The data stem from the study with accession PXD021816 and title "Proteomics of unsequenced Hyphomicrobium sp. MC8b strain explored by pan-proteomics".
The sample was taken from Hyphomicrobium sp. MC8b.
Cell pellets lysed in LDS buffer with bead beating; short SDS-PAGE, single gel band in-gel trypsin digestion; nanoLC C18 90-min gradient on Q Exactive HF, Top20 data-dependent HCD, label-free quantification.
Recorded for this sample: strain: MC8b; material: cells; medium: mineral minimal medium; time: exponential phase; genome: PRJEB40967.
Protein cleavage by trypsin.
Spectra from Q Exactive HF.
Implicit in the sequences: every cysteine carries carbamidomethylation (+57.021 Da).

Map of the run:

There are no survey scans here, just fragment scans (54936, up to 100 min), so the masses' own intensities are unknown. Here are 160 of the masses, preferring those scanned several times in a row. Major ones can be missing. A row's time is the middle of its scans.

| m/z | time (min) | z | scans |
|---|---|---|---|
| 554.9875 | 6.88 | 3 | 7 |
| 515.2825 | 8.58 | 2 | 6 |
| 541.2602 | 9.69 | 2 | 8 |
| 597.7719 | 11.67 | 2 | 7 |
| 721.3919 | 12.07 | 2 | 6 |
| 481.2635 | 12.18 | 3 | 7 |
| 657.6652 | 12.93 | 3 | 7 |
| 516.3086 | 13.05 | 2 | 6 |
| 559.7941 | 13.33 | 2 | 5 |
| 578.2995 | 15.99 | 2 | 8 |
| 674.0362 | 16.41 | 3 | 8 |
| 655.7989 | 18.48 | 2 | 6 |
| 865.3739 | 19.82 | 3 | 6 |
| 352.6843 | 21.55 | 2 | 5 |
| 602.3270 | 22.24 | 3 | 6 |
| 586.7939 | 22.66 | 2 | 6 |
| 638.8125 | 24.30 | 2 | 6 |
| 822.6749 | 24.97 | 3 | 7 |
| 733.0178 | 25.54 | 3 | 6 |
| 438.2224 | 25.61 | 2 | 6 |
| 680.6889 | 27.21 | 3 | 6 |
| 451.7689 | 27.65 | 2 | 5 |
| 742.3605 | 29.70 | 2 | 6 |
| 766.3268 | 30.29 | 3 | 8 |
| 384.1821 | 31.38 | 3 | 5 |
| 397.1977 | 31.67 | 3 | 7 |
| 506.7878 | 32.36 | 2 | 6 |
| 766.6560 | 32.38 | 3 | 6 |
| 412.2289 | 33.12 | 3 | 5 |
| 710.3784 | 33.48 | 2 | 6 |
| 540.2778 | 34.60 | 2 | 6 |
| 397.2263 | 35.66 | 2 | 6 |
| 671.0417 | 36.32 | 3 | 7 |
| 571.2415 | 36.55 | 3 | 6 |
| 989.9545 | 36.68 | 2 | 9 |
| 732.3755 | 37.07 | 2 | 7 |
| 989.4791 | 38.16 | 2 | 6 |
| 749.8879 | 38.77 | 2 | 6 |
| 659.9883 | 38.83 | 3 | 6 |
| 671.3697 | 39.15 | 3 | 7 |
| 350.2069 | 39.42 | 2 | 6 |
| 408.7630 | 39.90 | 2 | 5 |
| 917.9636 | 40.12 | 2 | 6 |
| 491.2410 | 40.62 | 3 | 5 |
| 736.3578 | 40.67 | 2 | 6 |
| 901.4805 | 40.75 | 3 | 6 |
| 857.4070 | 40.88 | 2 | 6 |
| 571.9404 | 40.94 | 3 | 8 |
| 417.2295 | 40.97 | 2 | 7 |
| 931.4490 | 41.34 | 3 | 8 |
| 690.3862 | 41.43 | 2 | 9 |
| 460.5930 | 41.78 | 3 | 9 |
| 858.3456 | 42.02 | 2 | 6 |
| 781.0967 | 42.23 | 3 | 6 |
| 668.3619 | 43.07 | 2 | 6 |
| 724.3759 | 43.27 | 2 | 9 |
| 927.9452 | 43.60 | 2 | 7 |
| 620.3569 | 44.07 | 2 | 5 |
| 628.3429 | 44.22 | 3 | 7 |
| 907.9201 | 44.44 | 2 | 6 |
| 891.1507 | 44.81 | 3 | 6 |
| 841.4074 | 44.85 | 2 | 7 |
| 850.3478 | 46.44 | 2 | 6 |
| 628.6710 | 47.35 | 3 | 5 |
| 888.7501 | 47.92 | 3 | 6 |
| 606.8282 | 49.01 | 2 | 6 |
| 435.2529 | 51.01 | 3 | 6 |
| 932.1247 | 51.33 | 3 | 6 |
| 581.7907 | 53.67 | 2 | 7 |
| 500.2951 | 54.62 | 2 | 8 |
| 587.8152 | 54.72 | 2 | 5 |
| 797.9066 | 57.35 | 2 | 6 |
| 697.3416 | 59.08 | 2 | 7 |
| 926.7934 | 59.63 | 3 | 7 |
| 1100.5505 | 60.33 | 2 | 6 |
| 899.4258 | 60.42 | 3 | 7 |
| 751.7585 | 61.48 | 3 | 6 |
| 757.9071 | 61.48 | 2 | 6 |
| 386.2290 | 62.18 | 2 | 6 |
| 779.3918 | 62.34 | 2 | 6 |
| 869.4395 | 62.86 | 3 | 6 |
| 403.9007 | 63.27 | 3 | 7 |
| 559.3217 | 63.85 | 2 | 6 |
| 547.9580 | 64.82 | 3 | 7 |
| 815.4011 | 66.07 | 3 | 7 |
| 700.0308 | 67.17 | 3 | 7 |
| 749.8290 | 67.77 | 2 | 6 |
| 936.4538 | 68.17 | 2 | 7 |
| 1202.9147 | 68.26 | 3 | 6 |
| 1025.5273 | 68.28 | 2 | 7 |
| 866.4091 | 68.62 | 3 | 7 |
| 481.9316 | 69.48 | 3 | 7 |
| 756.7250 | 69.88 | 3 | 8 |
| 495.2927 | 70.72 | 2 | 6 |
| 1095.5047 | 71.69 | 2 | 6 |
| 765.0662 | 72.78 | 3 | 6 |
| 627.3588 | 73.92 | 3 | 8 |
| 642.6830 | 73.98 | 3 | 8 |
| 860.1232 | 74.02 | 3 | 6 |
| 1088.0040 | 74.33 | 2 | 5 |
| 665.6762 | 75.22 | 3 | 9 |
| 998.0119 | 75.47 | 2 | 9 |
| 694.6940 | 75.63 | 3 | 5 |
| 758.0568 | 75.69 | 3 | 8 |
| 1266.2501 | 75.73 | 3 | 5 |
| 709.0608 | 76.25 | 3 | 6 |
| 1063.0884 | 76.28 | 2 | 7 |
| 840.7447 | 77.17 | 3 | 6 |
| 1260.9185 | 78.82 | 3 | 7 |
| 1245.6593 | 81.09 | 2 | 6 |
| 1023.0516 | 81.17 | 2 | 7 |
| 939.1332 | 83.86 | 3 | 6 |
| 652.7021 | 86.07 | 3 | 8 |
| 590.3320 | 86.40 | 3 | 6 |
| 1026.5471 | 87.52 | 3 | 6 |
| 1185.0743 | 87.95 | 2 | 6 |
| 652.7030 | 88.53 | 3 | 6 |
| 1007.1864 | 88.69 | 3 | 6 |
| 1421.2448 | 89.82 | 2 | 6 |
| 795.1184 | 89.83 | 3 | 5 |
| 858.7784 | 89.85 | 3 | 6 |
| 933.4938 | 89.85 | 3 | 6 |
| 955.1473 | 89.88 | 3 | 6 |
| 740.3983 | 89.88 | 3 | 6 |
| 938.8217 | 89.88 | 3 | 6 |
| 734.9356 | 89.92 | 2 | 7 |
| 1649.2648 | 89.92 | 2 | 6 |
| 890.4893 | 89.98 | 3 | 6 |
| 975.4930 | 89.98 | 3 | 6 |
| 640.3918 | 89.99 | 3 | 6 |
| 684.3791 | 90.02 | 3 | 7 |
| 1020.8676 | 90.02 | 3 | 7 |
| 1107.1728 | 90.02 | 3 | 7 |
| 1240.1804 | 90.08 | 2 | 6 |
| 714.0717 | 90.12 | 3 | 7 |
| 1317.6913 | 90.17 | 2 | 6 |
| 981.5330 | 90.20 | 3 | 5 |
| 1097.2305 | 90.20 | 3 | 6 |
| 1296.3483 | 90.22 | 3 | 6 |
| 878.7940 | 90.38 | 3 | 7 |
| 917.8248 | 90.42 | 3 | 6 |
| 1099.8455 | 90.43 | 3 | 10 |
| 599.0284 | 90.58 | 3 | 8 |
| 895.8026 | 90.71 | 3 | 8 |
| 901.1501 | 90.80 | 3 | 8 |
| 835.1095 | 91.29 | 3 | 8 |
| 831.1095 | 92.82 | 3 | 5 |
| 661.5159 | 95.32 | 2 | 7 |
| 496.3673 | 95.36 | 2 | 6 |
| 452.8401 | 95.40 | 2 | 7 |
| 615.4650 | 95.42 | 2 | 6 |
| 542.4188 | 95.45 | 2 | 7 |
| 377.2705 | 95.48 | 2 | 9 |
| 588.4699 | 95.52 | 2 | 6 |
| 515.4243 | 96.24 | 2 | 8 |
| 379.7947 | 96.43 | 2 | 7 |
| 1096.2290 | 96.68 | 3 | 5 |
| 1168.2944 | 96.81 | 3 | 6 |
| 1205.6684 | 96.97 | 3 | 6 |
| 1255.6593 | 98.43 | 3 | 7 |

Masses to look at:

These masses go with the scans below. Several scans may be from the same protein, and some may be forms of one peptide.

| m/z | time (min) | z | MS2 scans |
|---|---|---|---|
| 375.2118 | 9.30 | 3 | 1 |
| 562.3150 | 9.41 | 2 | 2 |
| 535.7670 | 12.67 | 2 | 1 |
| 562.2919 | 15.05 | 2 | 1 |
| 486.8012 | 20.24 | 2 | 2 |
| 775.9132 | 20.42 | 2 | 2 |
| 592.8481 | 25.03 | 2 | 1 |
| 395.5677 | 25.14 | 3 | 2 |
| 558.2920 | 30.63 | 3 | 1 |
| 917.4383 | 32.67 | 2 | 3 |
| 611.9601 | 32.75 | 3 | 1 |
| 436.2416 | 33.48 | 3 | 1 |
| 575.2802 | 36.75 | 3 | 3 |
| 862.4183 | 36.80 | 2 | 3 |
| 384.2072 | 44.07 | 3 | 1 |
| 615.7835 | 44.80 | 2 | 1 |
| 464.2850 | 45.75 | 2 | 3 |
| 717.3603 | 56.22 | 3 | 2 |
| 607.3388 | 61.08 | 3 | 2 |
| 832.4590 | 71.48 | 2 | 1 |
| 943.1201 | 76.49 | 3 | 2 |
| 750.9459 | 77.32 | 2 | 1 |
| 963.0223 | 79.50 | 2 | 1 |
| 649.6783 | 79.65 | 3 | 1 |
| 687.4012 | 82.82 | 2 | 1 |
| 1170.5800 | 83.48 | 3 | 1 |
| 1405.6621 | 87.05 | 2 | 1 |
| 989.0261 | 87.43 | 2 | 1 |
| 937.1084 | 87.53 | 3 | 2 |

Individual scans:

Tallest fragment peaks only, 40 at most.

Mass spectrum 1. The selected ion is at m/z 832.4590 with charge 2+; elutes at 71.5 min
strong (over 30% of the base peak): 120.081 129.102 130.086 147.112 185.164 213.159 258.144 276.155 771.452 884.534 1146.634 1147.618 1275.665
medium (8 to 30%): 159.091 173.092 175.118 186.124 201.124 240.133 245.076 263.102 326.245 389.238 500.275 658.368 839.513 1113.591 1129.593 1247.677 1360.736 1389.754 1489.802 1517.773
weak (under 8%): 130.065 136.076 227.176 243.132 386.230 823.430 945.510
Proposed sequence: RPYQIILFDEIEK (confident)
Source protein: a variant or close relative of Chaperone protein ClpB (clpB, N0BHX2, Hyphomicrobium denitrificans)
Peaks accounted for: 1275.665: b10 | 1146.634: b9 | 129.102: y1-H2O | 147.112: y1 | 771.452: b6 | 258.144: y2-H2O | 130.086: y1-NH3 | 120.081: imm F | 884.534: b7 | 276.155: y2 | 1517.773: b12 | 658.368: b5 | 1489.802: y12-H2O | 263.102: internal-FD | 389.238: y3 | 245.076: internal-DE | 1129.593: b9-NH3 | 1247.677: y10 | 500.275: y4-H2O | 243.132: internal-EI | 136.076: imm Y | 386.230: b6²⁺ | 227.176: internal-II

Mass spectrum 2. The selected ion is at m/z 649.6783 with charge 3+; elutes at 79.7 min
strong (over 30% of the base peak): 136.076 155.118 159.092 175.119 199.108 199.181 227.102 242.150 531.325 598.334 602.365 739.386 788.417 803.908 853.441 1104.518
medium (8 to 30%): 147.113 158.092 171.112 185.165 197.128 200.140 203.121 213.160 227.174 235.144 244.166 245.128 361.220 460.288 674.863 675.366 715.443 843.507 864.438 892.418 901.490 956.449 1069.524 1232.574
Proposed sequence: GALVEEAVTPDQIAAVVSR and a sodium ion in place of a proton (+21.982 Da), position not fixed by the fragments (probable)
Source protein: a variant or close relative of Chaperone protein ClpB (clpB, N0BHX2, Hyphomicrobium denitrificans)
Peaks accounted for: 175.119: y1 | 602.365: y6 | 242.150: b3 | 531.325: y5 | 803.908: y15²⁺ | 853.441: y16²⁺ | 1104.518: b11 | 739.386: y14²⁺ | 199.108: internal-TP | 843.507: y8 | 185.165: internal-LV-CO | 675.366: y13²⁺ iso1 | 361.220: y3 | 715.443: y7 | 674.863: y13²⁺ | 460.288: y4 | 1232.574: b12 | 158.092: y1-NH3 | 171.112: internal-AV | 213.160: internal-LV

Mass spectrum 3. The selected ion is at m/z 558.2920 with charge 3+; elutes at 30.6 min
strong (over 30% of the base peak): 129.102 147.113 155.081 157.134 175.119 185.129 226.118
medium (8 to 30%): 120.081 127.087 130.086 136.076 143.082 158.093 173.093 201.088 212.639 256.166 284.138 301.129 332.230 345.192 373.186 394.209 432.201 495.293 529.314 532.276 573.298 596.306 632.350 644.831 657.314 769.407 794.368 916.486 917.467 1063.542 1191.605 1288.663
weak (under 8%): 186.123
Proposed sequence: IAAEPGAFFHHYGKK (confident)
Source protein: N5-carboxyaminoimidazole ribonucleotide synthase (purK, N0B641, Hyphomicrobium denitrificans)
Peaks accounted for: 129.102: y1-H2O | 185.129: b2 | 157.134: a2 | 226.118: internal-PGA | 155.081: internal-PG | 147.113: y1 | 130.086: y1-NH3 | 644.831: y11²⁺ | 769.407: y6 | 120.081: imm F | 143.082: internal-AA | 632.350: y5 | 916.486: y7 | 1288.663: y11 | 657.314: internal-PGAFFH | 173.093: internal-AE-CO | 495.293: y4 | 1063.542: y8 | 301.129: internal-HY | 1191.605: y10 | 256.166: b3 | 201.088: internal-AE | 127.087: internal-PG-CO | 532.276: y8²⁺ | 432.201: internal-FFH | 136.076: imm Y | 596.306: y10²⁺ | 332.230: y3 | 373.186: internal-PGAF | 186.123: internal-GK

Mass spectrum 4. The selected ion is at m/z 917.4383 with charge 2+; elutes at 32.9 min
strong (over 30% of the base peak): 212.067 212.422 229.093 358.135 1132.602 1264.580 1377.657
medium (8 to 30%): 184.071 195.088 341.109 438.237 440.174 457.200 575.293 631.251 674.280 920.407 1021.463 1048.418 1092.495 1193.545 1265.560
Proposed sequence: NNEVLATATTDEFGH(ox)AK (likely)
Peaks accounted for: 358.135: b3 | 229.093: b2 | 1264.580: y12 | 1377.657: y13 | 212.067: b2-NH3 | 1193.545: y11 | 341.109: b3-NH3 | 457.200: b4 | 1092.495: y10 | 1021.463: y9 | 575.293: y5 | 920.407: y8 | 440.174: b4-NH3

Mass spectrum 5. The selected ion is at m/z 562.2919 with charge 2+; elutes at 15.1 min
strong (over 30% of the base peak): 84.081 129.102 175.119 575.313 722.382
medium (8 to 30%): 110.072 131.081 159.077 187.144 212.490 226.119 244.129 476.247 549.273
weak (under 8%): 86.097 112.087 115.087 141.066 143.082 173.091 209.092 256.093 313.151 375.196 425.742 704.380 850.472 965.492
Proposed sequence: ASDKFVTAER (confident)
Source protein: Chaperone protein ClpB (clpB, N0BHX2, Hyphomicrobium denitrificans)
Peaks accounted for: 722.382: y6 | 575.313: y5 | 175.119: y1 | 84.081: imm K-NH3 | 476.247: y4 | 244.129: internal-DK | 131.081: a2 | 549.273: b5 | 159.077: b2 | 850.472: y7 | 375.196: y3 | 256.093: b3-H2O | 965.492: y8 | 425.742: y7²⁺ | 112.087: imm R-NH3 | 173.091: internal-TA | 704.380: y6-H2O | 141.066: b2-H2O

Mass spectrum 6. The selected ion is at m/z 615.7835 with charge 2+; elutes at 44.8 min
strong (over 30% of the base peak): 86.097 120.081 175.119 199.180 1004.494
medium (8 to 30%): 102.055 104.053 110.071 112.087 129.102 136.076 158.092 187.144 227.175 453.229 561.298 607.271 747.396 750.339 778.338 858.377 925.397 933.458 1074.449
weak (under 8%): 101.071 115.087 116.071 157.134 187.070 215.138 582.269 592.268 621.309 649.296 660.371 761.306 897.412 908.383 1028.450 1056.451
Proposed sequence: RSEFEEFMR (confident)
Source protein: L-glutamine synthetase (SAMN04488557_3934, A0A1I7NWF5, Hyphomicrobium facile)
Peaks accounted for: 175.119: y1 | 120.081: imm F | 778.338: b6 | 607.271: p-NH3²⁺ | 112.087: imm R-NH3 | 1074.449: y8 | 453.229: y3 | 102.055: imm E | 104.053: imm M | 750.339: a6 | 858.377: y6 | 158.092: y1-NH3 | 925.397: b7 | 649.296: b5 | 1028.450: a8 | 761.306: b6-NH3 | 1056.451: b8 | 897.412: a7 | 582.269: y4 | 908.383: b7-NH3

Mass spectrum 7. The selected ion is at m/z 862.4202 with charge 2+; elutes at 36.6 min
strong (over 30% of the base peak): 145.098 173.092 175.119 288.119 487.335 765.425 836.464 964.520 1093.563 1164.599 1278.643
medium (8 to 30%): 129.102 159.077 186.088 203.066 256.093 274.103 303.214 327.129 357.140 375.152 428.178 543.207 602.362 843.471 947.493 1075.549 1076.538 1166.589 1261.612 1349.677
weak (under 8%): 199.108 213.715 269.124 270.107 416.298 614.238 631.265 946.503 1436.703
Proposed sequence: TADSANAEQAYDALKR (confident)
Source protein: Chaperone protein ClpB (clpB, N0BHX2, Hyphomicrobium denitrificans)
Peaks accounted for: 487.335: y4 | 1093.563: y9 | 175.119: y1 | 1164.599: y10 | 836.464: y7 | 964.520: y8 | 1278.643: y11 | 145.098: a2 | 173.092: b2 | 288.119: b3 | 765.425: y6 | 947.493: y8-NH3 | 602.362: y5 | 256.093: internal-ADS-H2O | 428.178: b5-H2O | 1261.612: y11-NH3 | 1349.677: y12 | 203.066: internal-DS | 303.214: y2 | 357.140: b4-H2O | 186.088: internal-AN | 543.207: b6-NH3 | 1075.549: y9-H2O | 1076.538: y9-NH3 | 274.103: internal-ADS | 375.152: b4 | 159.077: internal-SA | 1436.703: y13 | 416.298: y3 | 946.503: y8-H2O | 270.107: b3-H2O | 631.265: b7 | 614.238: b7-NH3

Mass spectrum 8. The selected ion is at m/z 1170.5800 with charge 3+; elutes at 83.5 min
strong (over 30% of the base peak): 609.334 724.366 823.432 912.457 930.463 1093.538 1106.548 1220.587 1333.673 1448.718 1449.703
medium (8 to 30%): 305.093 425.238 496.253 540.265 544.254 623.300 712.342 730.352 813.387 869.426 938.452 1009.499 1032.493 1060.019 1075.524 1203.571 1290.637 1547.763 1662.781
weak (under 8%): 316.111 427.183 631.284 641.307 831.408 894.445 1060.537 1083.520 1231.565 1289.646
Proposed sequence: HTSFASVTVYPVIDDTIEVDIN(deam)PADVDISFAR selected as M+2 (likely) / HTSFASVTVYPVIDDTIEVDINPADVDISFAR selected as M+3 (unlikely)
The extra dalton could be deamidation or an isotope peak.
Peaks accounted for (first sequence): 1093.538: b10 | 930.463: b9 | 912.457: b9-H2O | 1449.703: b27-NH3²⁺ | 425.238: internal-PVID | 813.387: b8-H2O | 730.352: b7 | 712.342: b7-H2O | 938.452: y17²⁺ | 1075.524: b10-H2O | 540.265: internal-PVIDD | 544.254: b5 | 1289.646: b12 | 831.408: b8 | 631.284: b6

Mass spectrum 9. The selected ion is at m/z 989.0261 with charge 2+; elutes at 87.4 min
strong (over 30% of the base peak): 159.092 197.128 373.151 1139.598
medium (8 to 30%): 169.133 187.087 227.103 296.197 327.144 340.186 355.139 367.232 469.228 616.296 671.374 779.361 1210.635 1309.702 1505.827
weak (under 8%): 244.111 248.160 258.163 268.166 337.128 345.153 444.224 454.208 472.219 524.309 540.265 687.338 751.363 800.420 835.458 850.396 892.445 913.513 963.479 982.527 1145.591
Proposed sequence: EGWVPVVAPELEFYLTK (confident)
Source protein: L-glutamine synthetase (SAMN04488557_3934, A0A1I7NWF5, Hyphomicrobium facile)
Peaks accounted for: 159.092: imm W | 373.151: b3 | 1139.598: y9 | 197.128: internal-VP | 1505.827: y13 | 169.133: internal-VP-CO | 355.139: b3-H2O | 296.197: internal-VPV | 1210.635: y10 | 469.228: internal-PELE | 671.374: y5 | 340.186: internal-PEL | 1309.702: y11 | 227.103: internal-PE | 367.232: internal-PVVA | 779.361: internal-PELEFY | 616.296: internal-PELEF | 472.219: b4 | 524.309: y4 | 800.420: y6 | 248.160: y2 | 345.153: a3 | 454.208: b4-H2O | 268.166: internal-VAP | 444.224: a4

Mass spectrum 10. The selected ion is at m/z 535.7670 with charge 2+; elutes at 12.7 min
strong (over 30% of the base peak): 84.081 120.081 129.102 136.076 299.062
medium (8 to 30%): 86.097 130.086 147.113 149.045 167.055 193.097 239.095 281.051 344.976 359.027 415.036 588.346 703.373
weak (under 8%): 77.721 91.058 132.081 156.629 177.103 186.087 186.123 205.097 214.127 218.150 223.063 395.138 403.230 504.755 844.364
Proposed sequence: FGYDGKGQAK (confident)
Source protein: N5-carboxyaminoimidazole ribonucleotide synthase (purK, N0B641, Hyphomicrobium denitrificans)
Peaks accounted for: 129.102: y1-H2O | 120.081: imm F | 136.076: imm Y | 84.081: imm K-NH3 | 147.113: y1 | 130.086: y1-NH3 | 588.346: y6 | 703.373: y7 | 403.230: y4 | 218.150: y2 | 205.097: b2 | 177.103: a2

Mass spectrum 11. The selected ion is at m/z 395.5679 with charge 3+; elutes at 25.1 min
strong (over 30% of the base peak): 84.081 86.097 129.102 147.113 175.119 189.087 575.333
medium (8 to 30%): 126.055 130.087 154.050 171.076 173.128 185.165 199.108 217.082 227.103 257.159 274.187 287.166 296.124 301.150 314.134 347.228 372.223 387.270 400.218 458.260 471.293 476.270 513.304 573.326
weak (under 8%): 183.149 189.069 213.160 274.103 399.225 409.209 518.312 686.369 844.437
Proposed sequence: IVKGDVPESLK (confident)
Source protein: a variant or close relative of Chaperone protein ClpB (clpB, N0BHX2, Hyphomicrobium denitrificans)
Peaks accounted for: 129.102: y1-H2O | 86.097: imm L/I | 84.081: imm K-NH3 | 147.113: y1 | 573.326: y5 | 314.134: internal-PES | 301.150: internal-KGD | 185.165: a2 | 347.228: y3 | 130.087: y1-NH3 | 400.218: internal-VKGD | 476.270: y4 | 287.166: y5²⁺ | 296.124: internal-PES-H2O | 257.159: b5²⁺ | 513.304: b5 | 458.260: y4-H2O | 844.437: y8 | 213.160: b2
Another precursor seems to contribute: SEGMLVR (2+, m/z 396.21): 175.119: y1 | 217.082: b2 | 274.103: b3 | 274.187: y2 | 387.270: y3 | 518.312: y4 | 575.333: y5

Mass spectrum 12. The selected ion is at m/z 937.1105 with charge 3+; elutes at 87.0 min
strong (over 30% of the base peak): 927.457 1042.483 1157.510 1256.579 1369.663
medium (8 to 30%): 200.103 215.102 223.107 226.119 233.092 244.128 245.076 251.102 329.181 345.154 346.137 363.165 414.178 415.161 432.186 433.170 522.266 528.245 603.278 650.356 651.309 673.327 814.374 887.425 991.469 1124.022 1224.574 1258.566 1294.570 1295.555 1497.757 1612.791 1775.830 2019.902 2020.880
Proposed sequence: QAYSLGAVDEYDKIVDDIYEFAER (confident)
Source protein: L-glutamine synthetase (SAMN04488557_3934, A0A1I7NWF5, Hyphomicrobium facile)
Peaks accounted for: 1256.579: y10 | 1157.510: y9 | 1369.663: y11 | 927.457: y7 | 1042.483: y8 | 814.374: y6 | 522.266: y4 | 1497.757: y12 | 200.103: b2 | 1612.791: y13 | 433.170: b4-NH3 | 245.076: internal-DE | 363.165: b3 | 233.092: internal-YS-H2O | 651.309: y5 | 346.137: b3-NH3 | 345.154: b3-H2O | 244.128: internal-DK | 1124.022: y19²⁺ | 887.425: b9-H2O | 603.278: b6-NH3 | 2019.902: y16 | 223.107: internal-YS-CO | 251.102: internal-YS | 673.327: b7-H2O | 215.102: internal-VD | 329.181: internal-SLGA | 432.186: b4-H2O

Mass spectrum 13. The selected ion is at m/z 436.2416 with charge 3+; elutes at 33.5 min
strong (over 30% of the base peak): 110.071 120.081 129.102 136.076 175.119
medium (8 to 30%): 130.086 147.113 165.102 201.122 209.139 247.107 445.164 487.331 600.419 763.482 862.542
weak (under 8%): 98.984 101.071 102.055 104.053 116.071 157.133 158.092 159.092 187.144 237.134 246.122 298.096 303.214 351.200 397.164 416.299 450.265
Proposed sequence: FCHVYLALKR (confident)
Source protein: L-glutamine synthetase (SAMN04488557_3934, A0A1I7NWF5, Hyphomicrobium facile)
Peaks accounted for: 120.081: imm F | 175.119: y1 | 136.076: imm Y | 110.071: imm H | 487.331: y4 | 763.482: y6 | 209.139: internal-HV-CO | 445.164: b3 | 600.419: y5 | 862.542: y7 | 237.134: internal-HV | 158.092: y1-NH3 | 416.299: y3 | 303.214: y2 | 298.096: internal-CH | 397.164: internal-CHV

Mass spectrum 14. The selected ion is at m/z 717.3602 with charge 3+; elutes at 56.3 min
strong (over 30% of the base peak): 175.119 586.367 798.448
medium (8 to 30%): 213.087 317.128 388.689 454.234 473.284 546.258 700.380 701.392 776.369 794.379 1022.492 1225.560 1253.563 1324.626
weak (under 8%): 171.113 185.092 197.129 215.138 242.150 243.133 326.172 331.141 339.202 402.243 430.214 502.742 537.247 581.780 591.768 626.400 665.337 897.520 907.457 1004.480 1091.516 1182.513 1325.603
Proposed sequence: Q(deam)HRIEEIDCAVPDIAGVAR (confident)
Source protein: L-glutamine synthetase (SAMN04488557_3934, A0A1I7NWF5, Hyphomicrobium facile)
Peaks accounted for: 798.448: y8 | 586.367: y6 | 175.119: y1 | 1022.492: b8 | 213.087: internal-PD | 794.379: b6 | 701.392: y7 | 473.284: y5 | 1253.563: b10 | 1225.560: a10 | 776.369: b6-H2O | 454.234: b7²⁺ | 388.689: b6-H2O²⁺ | 402.243: y4 | 1004.480: b8-H2O | 502.742: b8-H2O²⁺ | 242.150: internal-IAG | 215.138: internal-IE-CO | 591.768: b9²⁺ | 897.520: y9 | 326.172: internal-PDI | 665.337: b5 | 243.133: internal-IE | 197.129: internal-VP | 907.457: b7 | 171.113: internal-AV | 185.092: internal-PD-CO | 1182.513: b9 | 331.141: internal-CAV

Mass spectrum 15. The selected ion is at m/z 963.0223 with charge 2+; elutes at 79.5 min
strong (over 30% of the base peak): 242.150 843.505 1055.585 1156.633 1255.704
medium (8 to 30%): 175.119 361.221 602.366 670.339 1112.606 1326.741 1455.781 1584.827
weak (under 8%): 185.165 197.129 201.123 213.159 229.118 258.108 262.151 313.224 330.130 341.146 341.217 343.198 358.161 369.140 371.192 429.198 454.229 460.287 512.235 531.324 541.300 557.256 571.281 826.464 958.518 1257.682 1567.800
Compared with scan 2, this peptide measures about 21.98 Da lighter. Recurring here: scan 2's b3, y1, y3, y4, y5, y6 and y8.
Proposed sequence: GALVEEAVTPDQIAAVVSR (confident)
Source protein: a variant or close relative of Chaperone protein ClpB (clpB, N0BHX2, Hyphomicrobium denitrificans)
Peaks accounted for: 1055.585: y10 | 1156.633: y11 | 1255.704: y12 | 843.505: y8 | 242.150: b3 | 1326.741: y13 | 1584.827: y15 | 1455.781: y14 | 175.119: y1 | 361.221: y3 | 670.339: b7 | 602.366: y6 | 229.118: internal-VE | 341.217: b4 | 330.130: internal-EEA | 262.151: y2 | 313.224: a4 | 341.146: internal-PDQ | 185.165: internal-LV-CO | 201.123: internal-VT | 213.159: internal-LV | 429.198: internal-VEEA | 460.287: y4 | 1567.800: y15-NH3 | 531.324: y5 | 358.161: internal-VEE | 454.229: internal-PDQI

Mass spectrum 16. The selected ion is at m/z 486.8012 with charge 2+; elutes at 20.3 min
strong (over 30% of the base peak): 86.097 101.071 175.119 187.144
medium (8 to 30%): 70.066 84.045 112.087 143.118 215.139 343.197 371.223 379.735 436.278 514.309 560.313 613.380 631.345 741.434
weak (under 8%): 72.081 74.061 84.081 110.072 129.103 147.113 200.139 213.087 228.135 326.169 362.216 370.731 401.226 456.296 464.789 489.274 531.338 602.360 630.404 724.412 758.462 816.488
Proposed sequence: TIQVLSRR (confident)
Source protein: Chaperone protein ClpB (clpB, N0BHX2, Hyphomicrobium denitrificans)
Peaks accounted for: 187.144: a2 | 175.119: y1 | 86.097: imm L/I | 101.071: imm Q | 741.434: y6-NH3 | 215.139: b2 | 112.087: imm R-NH3 | 514.309: y4-NH3 | 379.735: y6²⁺ | 343.197: b3 | 84.045: imm Q-NH3 | 613.380: y5-NH3 | 371.223: y6-NH3²⁺ | 436.278: y7²⁺ | 401.226: y3-NH3 | 758.462: y6 | 200.139: internal-QV-CO | 72.081: imm V | 74.061: a1 | 228.135: internal-QV | 630.404: y5 | 531.338: y4 | 370.731: y6-H2O²⁺ | 326.169: b3-NH3

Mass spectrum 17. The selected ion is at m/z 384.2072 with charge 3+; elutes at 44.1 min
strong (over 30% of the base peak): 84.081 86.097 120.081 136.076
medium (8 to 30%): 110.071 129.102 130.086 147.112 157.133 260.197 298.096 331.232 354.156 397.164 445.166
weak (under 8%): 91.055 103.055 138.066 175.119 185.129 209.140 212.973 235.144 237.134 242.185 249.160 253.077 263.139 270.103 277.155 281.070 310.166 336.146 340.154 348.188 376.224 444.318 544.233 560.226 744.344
Relative to scan 13, the neutral mass is about 156.10 Da lighter. The peaks in common include scan 13's b3. Shifted by that mass: scan 13's y2 to 147.112 (y1 here), y3 to 260.197 (y2 here), y4 to 331.232 (y3 here), y5 to 444.318 (y4 here).
Proposed sequence: FCHVYLALK (confident)
Source protein: L-glutamine synthetase (SAMN04488557_3934, A0A1I7NWF5, Hyphomicrobium facile)
Peaks accounted for: 120.081: imm F | 86.097: imm L/I | 136.076: imm Y | 84.081: imm K-NH3 | 110.071: imm H | 147.112: y1 | 130.086: y1-NH3 | 129.102: y1-H2O | 298.096: internal-CH | 445.166: b3 | 260.197: y2 | 157.133: internal-LA-CO | 354.156: b5²⁺ | 331.232: y3 | 397.164: internal-CHV | 209.140: internal-HV-CO | 185.129: internal-LA | 237.134: internal-HV | 277.155: internal-YL | 544.233: b4 | 444.318: y4 | 249.160: internal-YL-CO | 270.103: internal-CH-CO | 560.226: internal-CHVY | 376.224: internal-VYL | 235.144: internal-VY-CO | 242.185: y2-H2O | 263.139: internal-VY

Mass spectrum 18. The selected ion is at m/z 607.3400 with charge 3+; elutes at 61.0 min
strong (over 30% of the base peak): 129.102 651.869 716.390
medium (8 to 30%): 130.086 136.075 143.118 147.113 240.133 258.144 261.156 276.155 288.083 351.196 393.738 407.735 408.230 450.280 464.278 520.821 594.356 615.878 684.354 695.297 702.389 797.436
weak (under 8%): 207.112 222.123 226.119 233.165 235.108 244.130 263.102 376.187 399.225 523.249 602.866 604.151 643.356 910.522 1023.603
Compared with scan 1, the neutral mass is about 156.09 Da heavier. Shared peaks include that scan's y1 and y2. Shifted by that mass, divided by the ion's charge: that scan's b6²⁺ to 464.278 (b7²⁺ here).
Proposed sequence: RRPYQIILFDEIEK (confident)
Source protein: a variant or close relative of Chaperone protein ClpB (clpB, N0BHX2, Hyphomicrobium denitrificans)
Peaks accounted for: 651.869: b10²⁺ | 716.390: b11²⁺ | 129.102: y1-H2O | 258.144: y2-H2O | 130.086: y1-NH3 | 147.113: y1 | 520.821: b8²⁺ | 136.075: imm Y | 464.278: b7²⁺ | 407.735: b6²⁺ | 684.354: b5-NH3 | 351.196: b5²⁺ | 797.436: b6-NH3 | 594.356: b9²⁺ | 276.155: y2 | 910.522: b7-NH3 | 263.102: internal-FD | 643.356: b10-NH3²⁺ | 235.108: internal-FD-CO | 399.225: b6-NH3²⁺ | 1023.603: b8-NH3 | 376.187: internal-LFD

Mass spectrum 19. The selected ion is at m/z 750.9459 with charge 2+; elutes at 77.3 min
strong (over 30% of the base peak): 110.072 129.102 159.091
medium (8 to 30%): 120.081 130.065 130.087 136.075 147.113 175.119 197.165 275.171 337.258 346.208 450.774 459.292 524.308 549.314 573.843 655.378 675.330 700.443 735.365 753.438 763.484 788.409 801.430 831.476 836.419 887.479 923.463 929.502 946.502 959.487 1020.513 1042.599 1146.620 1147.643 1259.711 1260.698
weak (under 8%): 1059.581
Proposed sequence: KLLSLDMGALIAGAK (confident)
Source protein: Chaperone protein ClpB (clpB, N0BHX2, Hyphomicrobium denitrificans)
Peaks accounted for: 129.102: y1-H2O | 346.208: y4 | 1146.620: y12 | 147.113: y1 | 946.502: y10 | 459.292: y5 | 1259.711: y13 | 831.476: y9 | 275.171: y3 | 337.258: b3-H2O | 130.087: y1-NH3 | 700.443: y8 | 1042.599: b10 | 1059.581: y11

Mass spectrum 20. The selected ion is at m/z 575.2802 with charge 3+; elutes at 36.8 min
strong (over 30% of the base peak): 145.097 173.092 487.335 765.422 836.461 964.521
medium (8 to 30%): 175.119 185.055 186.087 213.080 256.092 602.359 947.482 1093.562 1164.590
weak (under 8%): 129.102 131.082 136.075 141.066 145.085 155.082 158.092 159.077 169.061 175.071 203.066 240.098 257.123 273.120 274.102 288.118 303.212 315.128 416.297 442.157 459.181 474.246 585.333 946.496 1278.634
The same neutral mass as scan 7, at another charge and at about the same time. The peaks in common include that scan's y4, y5, y6, y7, y8, y9, y10 and y11.
Proposed sequence: TADSANAEQAYDALKR (confident)
Source protein: Chaperone protein ClpB (clpB, N0BHX2, Hyphomicrobium denitrificans)
Peaks accounted for: 145.097: a2 | 836.461: y7 | 487.335: y4 | 765.422: y6 | 173.092: b2 | 964.521: y8 | 175.119: y1 | 1093.562: y9 | 602.359: y5 | 186.087: internal-AN | 947.482: y8-NH3 | 1164.590: y10 | 256.092: internal-ADS-H2O | 185.055: internal-DS-H2O | 288.118: b3 | 136.075: imm Y | 1278.634: y11 | 203.066: internal-DS | 159.077: internal-SA | 141.066: internal-SA-H2O | 416.297: y3 | 585.333: y5-NH3 | 303.212: y2 | 315.128: internal-NAE | 158.092: y1-NH3 | 131.082: internal-SA-CO | 274.102: internal-ADS | 946.496: y8-H2O | 474.246: y8-NH3²⁺ | 175.071: internal-DS-CO | 273.120: internal-SAN | 257.123: internal-ANA | 155.082: b2-H2O

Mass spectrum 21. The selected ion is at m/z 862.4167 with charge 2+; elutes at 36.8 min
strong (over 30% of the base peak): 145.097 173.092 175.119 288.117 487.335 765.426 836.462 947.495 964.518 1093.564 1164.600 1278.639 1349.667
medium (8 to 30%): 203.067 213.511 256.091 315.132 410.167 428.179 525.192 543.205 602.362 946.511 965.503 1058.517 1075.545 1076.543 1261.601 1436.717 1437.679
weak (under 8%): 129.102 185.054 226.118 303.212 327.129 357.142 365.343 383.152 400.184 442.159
The same neutral mass as scan 20, in a different charge state and at about the same time. The peaks in common include that scan's y4, y5, y6, y7, y8, y9, y10 and y11.
Proposed sequence: TADSANAEQAYDALKR (confident)
Source protein: Chaperone protein ClpB (clpB, N0BHX2, Hyphomicrobium denitrificans)
Peaks accounted for: 1093.564: y9 | 487.335: y4 | 1278.639: y11 | 836.462: y7 | 964.518: y8 | 1164.600: y10 | 175.119: y1 | 765.426: y6 | 145.097: a2 | 173.092: b2 | 288.117: b3 | 947.495: y8-NH3 | 1349.667: y12 | 602.362: y5 | 1261.601: y11-NH3 | 1076.543: y9-NH3 | 1436.717: y13 | 543.205: b6-NH3 | 946.511: y8-H2O | 203.067: internal-DS | 315.132: internal-NAE | 1075.545: y9-H2O | 428.179: b5-H2O | 400.184: internal-AEQA | 185.054: internal-DS-H2O | 303.212: y2 | 357.142: b4-H2O

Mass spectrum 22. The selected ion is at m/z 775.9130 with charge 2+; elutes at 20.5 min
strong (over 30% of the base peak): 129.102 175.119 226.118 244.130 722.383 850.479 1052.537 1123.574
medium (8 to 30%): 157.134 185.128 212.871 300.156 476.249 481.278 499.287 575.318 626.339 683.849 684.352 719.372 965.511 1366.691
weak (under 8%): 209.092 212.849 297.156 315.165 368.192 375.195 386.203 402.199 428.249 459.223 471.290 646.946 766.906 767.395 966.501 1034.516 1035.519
Compared with scan 5, this peptide measures about 427.24 Da heavier. Recurring here: that scan's y1, y3, y4, y5, y6, y7 and y8.
Proposed sequence: LADKASDKFVTAER (confident)
Source protein: Chaperone protein ClpB (clpB, N0BHX2, Hyphomicrobium denitrificans)
Peaks accounted for: 1052.537: y9 | 1123.574: y10 | 850.479: y7 | 722.383: y6 | 244.130: internal-DK | 175.119: y1 | 626.339: y11²⁺ | 965.511: y8 | 185.128: b2 | 476.249: y4 | 499.287: b5 | 157.134: a2 | 481.278: b5-H2O | 575.318: y5 | 1366.691: y12 | 684.352: y12²⁺ iso1 | 683.849: y12²⁺ | 300.156: b3 | 719.372: y13²⁺ | 315.165: internal-ADK | 1035.519: y9-NH3 | 766.906: p-H2O²⁺ | 428.249: b4 | 375.195: y3 | 1034.516: y9-H2O | 767.395: p-NH3²⁺ | 386.203: internal-ADKA | 402.199: internal-DKAS | 471.290: a5 | 459.223: y4-NH3

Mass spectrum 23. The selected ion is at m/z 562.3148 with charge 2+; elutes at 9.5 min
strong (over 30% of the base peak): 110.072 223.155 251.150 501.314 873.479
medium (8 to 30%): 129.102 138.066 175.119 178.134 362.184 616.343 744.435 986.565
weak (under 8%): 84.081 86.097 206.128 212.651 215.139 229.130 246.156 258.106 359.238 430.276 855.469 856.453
Proposed sequence: HIEKDAALAR (confident)
Source protein: a variant or close relative of Chaperone protein ClpB (clpB, N0BHX2, Hyphomicrobium denitrificans)
Peaks accounted for: 223.155: a2 | 110.072: imm H | 873.479: y8 | 251.150: b2 | 501.314: y5 | 986.565: y9 | 744.435: y7 | 175.119: y1 | 362.184: b3-H2O | 616.343: y6 | 86.097: imm L/I | 855.469: y8-H2O | 84.081: imm K-NH3 | 856.453: y8-NH3 | 258.106: internal-DAA | 246.156: y2 | 359.238: y3 | 430.276: y4 | 229.130: y2-NH3

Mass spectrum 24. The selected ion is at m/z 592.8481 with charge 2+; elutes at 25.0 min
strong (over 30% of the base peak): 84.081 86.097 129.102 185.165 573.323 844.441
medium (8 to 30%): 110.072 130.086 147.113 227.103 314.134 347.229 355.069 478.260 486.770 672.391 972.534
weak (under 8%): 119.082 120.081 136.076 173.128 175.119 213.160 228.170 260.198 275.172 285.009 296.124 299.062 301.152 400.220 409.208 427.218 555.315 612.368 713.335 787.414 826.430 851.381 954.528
Same neutral mass as scan 11, at another charge and at about the same time. Shared peaks include that scan's b2, y1, y3, y5 and y8.
Proposed sequence: IVKGDVPESLK (confident)
Source protein: a variant or close relative of Chaperone protein ClpB (clpB, N0BHX2, Hyphomicrobium denitrificans)
Peaks accounted for: 129.102: y1-H2O | 86.097: imm L/I | 573.323: y5 | 185.165: a2 | 84.081: imm K-NH3 | 844.441: y8 | 147.113: y1 | 672.391: y6 | 486.770: y9²⁺ | 972.534: y9 | 347.229: y3 | 130.086: y1-NH3 | 478.260: y9-NH3²⁺ | 227.103: internal-PE | 314.134: internal-PES | 400.220: internal-VKGD | 228.170: internal-VK | 213.160: b2 | 787.414: y7 | 826.430: y8-H2O | 555.315: y5-H2O | 260.198: y2 | 612.368: b6 | 427.218: internal-PESL | 296.124: internal-PES-H2O | 301.152: internal-KGD | 954.528: y9-H2O

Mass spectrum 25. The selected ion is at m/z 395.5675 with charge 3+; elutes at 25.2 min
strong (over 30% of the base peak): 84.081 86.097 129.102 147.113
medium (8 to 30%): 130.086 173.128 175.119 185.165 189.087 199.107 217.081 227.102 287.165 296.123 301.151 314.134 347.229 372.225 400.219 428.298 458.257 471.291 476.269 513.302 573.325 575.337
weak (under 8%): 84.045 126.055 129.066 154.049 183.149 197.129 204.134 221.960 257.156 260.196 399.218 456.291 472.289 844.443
The same neutral mass as scan 24, in a different charge state and at about the same time. The peaks in common include scan 24's y1, y2, y3, y5 and y8.
Proposed sequence: IVKGDVPESLK (confident)
Source protein: a variant or close relative of Chaperone protein ClpB (clpB, N0BHX2, Hyphomicrobium denitrificans)
Peaks accounted for: 86.097: imm L/I | 129.102: y1-H2O | 84.081: imm K-NH3 | 147.113: y1 | 314.134: internal-PES | 301.151: internal-KGD | 185.165: a2 | 573.325: y5 | 130.086: y1-NH3 | 227.102: internal-PE | 347.229: y3 | 400.219: internal-VKGD | 199.107: internal-PE-CO | 189.087: internal-ES-CO | 296.123: internal-PES-H2O | 476.269: y4 | 513.302: b5 | 287.165: y5²⁺ | 217.081: internal-ES | 458.257: y4-H2O | 257.156: b5²⁺ | 260.196: y2 | 197.129: internal-VP | 84.045: imm E-H2O | 844.443: y8

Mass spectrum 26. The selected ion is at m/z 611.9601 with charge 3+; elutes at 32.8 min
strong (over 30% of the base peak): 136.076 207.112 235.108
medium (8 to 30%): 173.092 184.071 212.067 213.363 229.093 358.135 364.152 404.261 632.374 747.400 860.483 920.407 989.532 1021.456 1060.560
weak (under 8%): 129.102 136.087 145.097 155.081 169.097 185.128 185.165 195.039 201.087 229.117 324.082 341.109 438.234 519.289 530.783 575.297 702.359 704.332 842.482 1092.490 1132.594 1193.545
Proposed sequence: NNEVLATATTDEFGH(ox)AK (likely)
Peaks accounted for: 229.093: b2 | 358.135: b3 | 212.067: b2-NH3 | 1021.456: y9 | 920.407: y8 | 341.109: b3-NH3 | 129.102: y1-H2O | 704.332: y6 | 575.297: y5 | 1092.490: y10 | 1193.545: y11

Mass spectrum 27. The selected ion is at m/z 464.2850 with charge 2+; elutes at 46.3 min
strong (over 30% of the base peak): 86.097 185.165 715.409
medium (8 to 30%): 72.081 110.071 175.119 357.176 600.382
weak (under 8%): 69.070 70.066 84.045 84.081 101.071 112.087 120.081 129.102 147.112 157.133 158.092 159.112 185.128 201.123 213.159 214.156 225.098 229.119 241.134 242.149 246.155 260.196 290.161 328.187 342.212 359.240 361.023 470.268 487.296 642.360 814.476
Proposed sequence: IVDIQIAR (confident)
Source protein: a variant or close relative of Chaperone protein ClpB (clpB, N0BHX2, Hyphomicrobium denitrificans)
Peaks accounted for: 86.097: imm L/I | 185.165: a2 | 715.409: y6 | 600.382: y5 | 72.081: imm V | 175.119: y1 | 357.176: internal-DIQ | 201.123: internal-DI-CO | 157.133: internal-IA-CO | 213.159: b2 | 487.296: y4 | 328.187: b3 | 814.476: y7 | 242.149: internal-IQ | 101.071: imm Q | 158.092: y1-NH3 | 246.155: y2 | 229.119: internal-DI | 470.268: y4-NH3 | 342.212: y3-NH3 | 359.240: y3 | 214.156: internal-IQ-CO | 84.045: imm Q-NH3 | 185.128: internal-IA | 112.087: imm R-NH3

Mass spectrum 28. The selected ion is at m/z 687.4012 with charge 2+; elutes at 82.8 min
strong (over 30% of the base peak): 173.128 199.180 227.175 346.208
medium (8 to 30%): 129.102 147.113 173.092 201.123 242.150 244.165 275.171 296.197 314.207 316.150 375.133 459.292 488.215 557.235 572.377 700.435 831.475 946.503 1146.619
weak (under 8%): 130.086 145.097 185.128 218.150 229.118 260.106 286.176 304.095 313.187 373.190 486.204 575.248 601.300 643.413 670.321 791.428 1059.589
Proposed sequence: LLSLDMGALIAGAK selected as M+1 (confident)
Source protein: Chaperone protein ClpB (clpB, N0BHX2, Hyphomicrobium denitrificans)
Peaks accounted for: 199.180: a2 | 227.175: b2 | 346.208: y4 | 946.503: y10 | 700.435: y8 | 296.197: b3-H2O | 201.123: y2-NH3 | 1146.619: y12 | 831.475: y9 | 459.292: y5 | 275.171: y3 | 314.207: b3 | 316.150: internal-SLD | 147.113: y1 | 375.133: internal-DMGA | 129.102: y1-H2O | 572.377: y6 | 242.150: internal-GAL | 130.086: y1-NH3 | 218.150: y2 | 229.118: internal-LD | 373.190: internal-MGAL | 1059.589: y11 | 185.128: internal-AL | 313.187: internal-IAGA | 643.413: y7 | 304.095: internal-DMG | 260.106: internal-MGA

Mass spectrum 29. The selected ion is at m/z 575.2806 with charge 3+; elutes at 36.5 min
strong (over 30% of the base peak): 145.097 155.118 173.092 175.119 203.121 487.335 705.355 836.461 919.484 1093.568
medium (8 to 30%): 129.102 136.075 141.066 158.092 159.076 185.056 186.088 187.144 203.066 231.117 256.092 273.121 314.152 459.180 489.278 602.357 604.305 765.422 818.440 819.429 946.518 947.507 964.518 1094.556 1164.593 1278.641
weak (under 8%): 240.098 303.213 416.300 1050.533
Same neutral mass as scan 21, in a different charge state and at about the same time. Shared peaks include scan 21's y4, y5, y6, y7, y8, y9, y10 and y11.
Proposed sequence: TADSANAEQAYDALKR (confident)
Source protein: Chaperone protein ClpB (clpB, N0BHX2, Hyphomicrobium denitrificans)
Peaks accounted for: 145.097: a2 | 175.119: y1 | 173.092: b2 | 836.461: y7 | 487.335: y4 | 1093.568: y9 | 964.518: y8 | 765.422: y6 | 136.075: imm Y | 186.088: internal-AN | 818.440: y7-H2O | 602.357: y5 | 1164.593: y10 | 185.056: internal-DS-H2O | 203.066: internal-DS | 158.092: y1-NH3 | 1278.641: y11 | 141.066: internal-SA-H2O | 819.429: y7-NH3 | 159.076: internal-SA | 946.518: y8-H2O | 416.300: y3 | 303.213: y2

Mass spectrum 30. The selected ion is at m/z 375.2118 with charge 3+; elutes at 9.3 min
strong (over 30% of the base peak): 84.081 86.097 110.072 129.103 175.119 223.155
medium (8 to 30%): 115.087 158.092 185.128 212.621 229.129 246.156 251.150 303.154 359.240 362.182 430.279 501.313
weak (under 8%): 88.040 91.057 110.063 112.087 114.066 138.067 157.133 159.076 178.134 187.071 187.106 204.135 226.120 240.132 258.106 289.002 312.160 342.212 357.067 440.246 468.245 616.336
Same neutral mass as scan 23, at another charge and at about the same time. Recurring here: that scan's b2, y1, y2, y3, y4, y5 and y6.
Proposed sequence: HIEKDAALAR (confident)
Source protein: a variant or close relative of Chaperone protein ClpB (clpB, N0BHX2, Hyphomicrobium denitrificans)
Peaks accounted for: 110.072: imm H | 175.119: y1 | 223.155: a2 | 84.081: imm K-NH3 | 86.097: imm L/I | 430.279: y4 | 359.240: y3 | 251.150: b2 | 246.156: y2 | 501.313: y5 | 229.129: y2-NH3 | 362.182: b3-H2O | 158.092: y1-NH3 | 303.154: b5-H2O²⁺ | 185.128: internal-AL | 616.336: y6 | 157.133: internal-AL-CO | 159.076: internal-DA-CO | 187.071: internal-DA | 312.160: b5²⁺ | 112.087: imm R-NH3 | 258.106: internal-DAA | 342.212: y3-NH3 | 88.040: imm D

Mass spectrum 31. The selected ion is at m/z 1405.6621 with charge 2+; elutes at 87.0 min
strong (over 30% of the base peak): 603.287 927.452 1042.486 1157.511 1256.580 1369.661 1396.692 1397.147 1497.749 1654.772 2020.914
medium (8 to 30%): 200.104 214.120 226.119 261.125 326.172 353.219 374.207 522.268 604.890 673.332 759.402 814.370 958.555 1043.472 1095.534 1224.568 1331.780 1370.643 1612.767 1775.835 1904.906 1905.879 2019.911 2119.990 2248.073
Proposed sequence: QAYSLGAVDEYDKIVDDIYEFAER selected as M+1 (confident)
Source protein: L-glutamine synthetase (SAMN04488557_3934, A0A1I7NWF5, Hyphomicrobium facile)
Peaks accounted for: 1042.486: y8 | 1497.749: y12 | 1256.580: y10 | 927.452: y7 | 2020.914: y16 iso1 | 1369.661: y11 | 1157.511: y9 | 603.287: b6-NH3 | 1612.767: y13 | 2019.911: y16 | 1775.835: y14 | 1904.906: y15 | 522.268: y4 | 814.370: y6 | 1095.534: y18²⁺ | 200.104: b2 | 673.332: b7-H2O

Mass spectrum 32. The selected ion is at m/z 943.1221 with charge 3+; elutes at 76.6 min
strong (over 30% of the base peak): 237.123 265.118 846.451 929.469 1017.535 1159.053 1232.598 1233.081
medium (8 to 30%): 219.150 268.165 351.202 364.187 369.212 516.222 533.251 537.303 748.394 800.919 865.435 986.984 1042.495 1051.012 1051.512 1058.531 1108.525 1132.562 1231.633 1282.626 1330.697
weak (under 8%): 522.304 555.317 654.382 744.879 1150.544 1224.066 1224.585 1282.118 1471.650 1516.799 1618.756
Proposed sequence: TYVFTDQDGAELCLRPDITVPTCR (confident)
Source protein: Histidine--tRNA ligase (SAMN04488557_2583, A0A1I7NLH8, Hyphomicrobium facile)
Peaks accounted for: 237.123: a2 | 265.118: b2 | 929.469: y16²⁺ | 846.451: y7 | 1159.053: y20²⁺ | 1051.512: y18²⁺ iso1 | 1042.495: y18-NH3²⁺ | 986.984: y17²⁺ | 1108.525: y19²⁺ | 1058.531: y9 | 533.251: y4 | 364.187: b3 | 1051.012: y18²⁺ | 800.919: y13²⁺ | 1282.626: y22²⁺ iso1 | 516.222: y4-NH3 | 865.435: y14²⁺ | 1282.118: y22²⁺ | 1224.066: y21-NH3²⁺ | 1150.544: y20-NH3²⁺

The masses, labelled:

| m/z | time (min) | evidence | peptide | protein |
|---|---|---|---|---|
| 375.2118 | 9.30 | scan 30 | HIEKDAALAR | a variant or close relative of clpB |
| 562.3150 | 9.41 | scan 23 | HIEKDAALAR | a variant or close relative of clpB |
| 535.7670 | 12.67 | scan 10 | FGYDGKGQAK | purK |
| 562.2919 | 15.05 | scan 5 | ASDKFVTAER | clpB |
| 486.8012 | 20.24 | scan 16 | TIQVLSRR | clpB |
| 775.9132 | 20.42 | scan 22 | LADKASDKFVTAER | clpB |
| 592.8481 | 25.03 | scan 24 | IVKGDVPESLK | a variant or close relative of clpB |
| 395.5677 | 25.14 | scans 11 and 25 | IVKGDVPESLK | a variant or close relative of clpB |
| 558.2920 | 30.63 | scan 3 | IAAEPGAFFHHYGKK | purK |
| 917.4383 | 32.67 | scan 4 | NNEVLATATTDEFGH(ox)AK (uncertain) | - |
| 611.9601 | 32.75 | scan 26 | NNEVLATATTDEFGH(ox)AK (uncertain) | - |
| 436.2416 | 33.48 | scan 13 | FCHVYLALKR | L-glutamine synthetase (A0A1I7NWF5) |
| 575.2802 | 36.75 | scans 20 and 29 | TADSANAEQAYDALKR | clpB |
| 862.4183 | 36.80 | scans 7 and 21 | TADSANAEQAYDALKR | clpB |
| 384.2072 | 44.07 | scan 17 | FCHVYLALK | L-glutamine synthetase (A0A1I7NWF5) |
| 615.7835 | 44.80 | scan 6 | RSEFEEFMR | L-glutamine synthetase (A0A1I7NWF5) |
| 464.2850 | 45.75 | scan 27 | IVDIQIAR | a variant or close relative of clpB |
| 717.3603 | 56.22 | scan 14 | Q(deam)HRIEEIDCAVPDIAGVAR | L-glutamine synthetase (A0A1I7NWF5) |
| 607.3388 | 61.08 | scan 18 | RRPYQIILFDEIEK | a variant or close relative of clpB |
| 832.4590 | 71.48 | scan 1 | RPYQIILFDEIEK | a variant or close relative of clpB |
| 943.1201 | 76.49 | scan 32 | TYVFTDQDGAELCLRPDITVPTCR | Histidine--tRNA ligase (A0A1I7NLH8) |
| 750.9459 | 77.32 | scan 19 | KLLSLDMGALIAGAK | clpB |
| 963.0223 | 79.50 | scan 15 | GALVEEAVTPDQIAAVVSR | a variant or close relative of clpB |
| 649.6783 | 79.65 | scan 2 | GALVEEAVTPDQIAAVVSR, carrying a sodium ion in place of a proton (+21.982 Da) at an undetermined site | a variant or close relative of clpB |
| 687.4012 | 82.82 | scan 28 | LLSLDMGALIAGAK selected as M+1 | clpB |
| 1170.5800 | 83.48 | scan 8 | HTSFASVTVYPVIDDTIEVDIN(deam)PADVDISFAR selected as M+2 (uncertain) | - |
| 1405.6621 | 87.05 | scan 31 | QAYSLGAVDEYDKIVDDIYEFAER selected as M+1 | L-glutamine synthetase (A0A1I7NWF5) |
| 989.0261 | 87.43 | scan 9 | EGWVPVVAPELEFYLTK | L-glutamine synthetase (A0A1I7NWF5) |
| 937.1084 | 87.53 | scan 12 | QAYSLGAVDEYDKIVDDIYEFAER | L-glutamine synthetase (A0A1I7NWF5) |

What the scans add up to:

- Scans 1, 2, 5, 7, 11, 15, 16, 18, 19, 20, 21, 22, 23, 24, 25, 27, 28, 29 and 30: 12 peptides of Chaperone protein ClpB (clpB, N0BHX2, Hyphomicrobium denitrificans) or of its close relatives.
- Scans 3 and 10: 2 peptides of N5-carboxyaminoimidazole ribonucleotide synthase (purK, N0B641, Hyphomicrobium denitrificans). These scans cover residues 156-165 and 335-349 of its 366 residues.
- Scans 6, 9, 12, 13, 14, 17 and 31: 6 peptides of L-glutamine synthetase (SAMN04488557_3934, A0A1I7NWF5, Hyphomicrobium facile). These scans cover residues 42-60, 158-174, 198-221 and 447-464 of its 478 residues.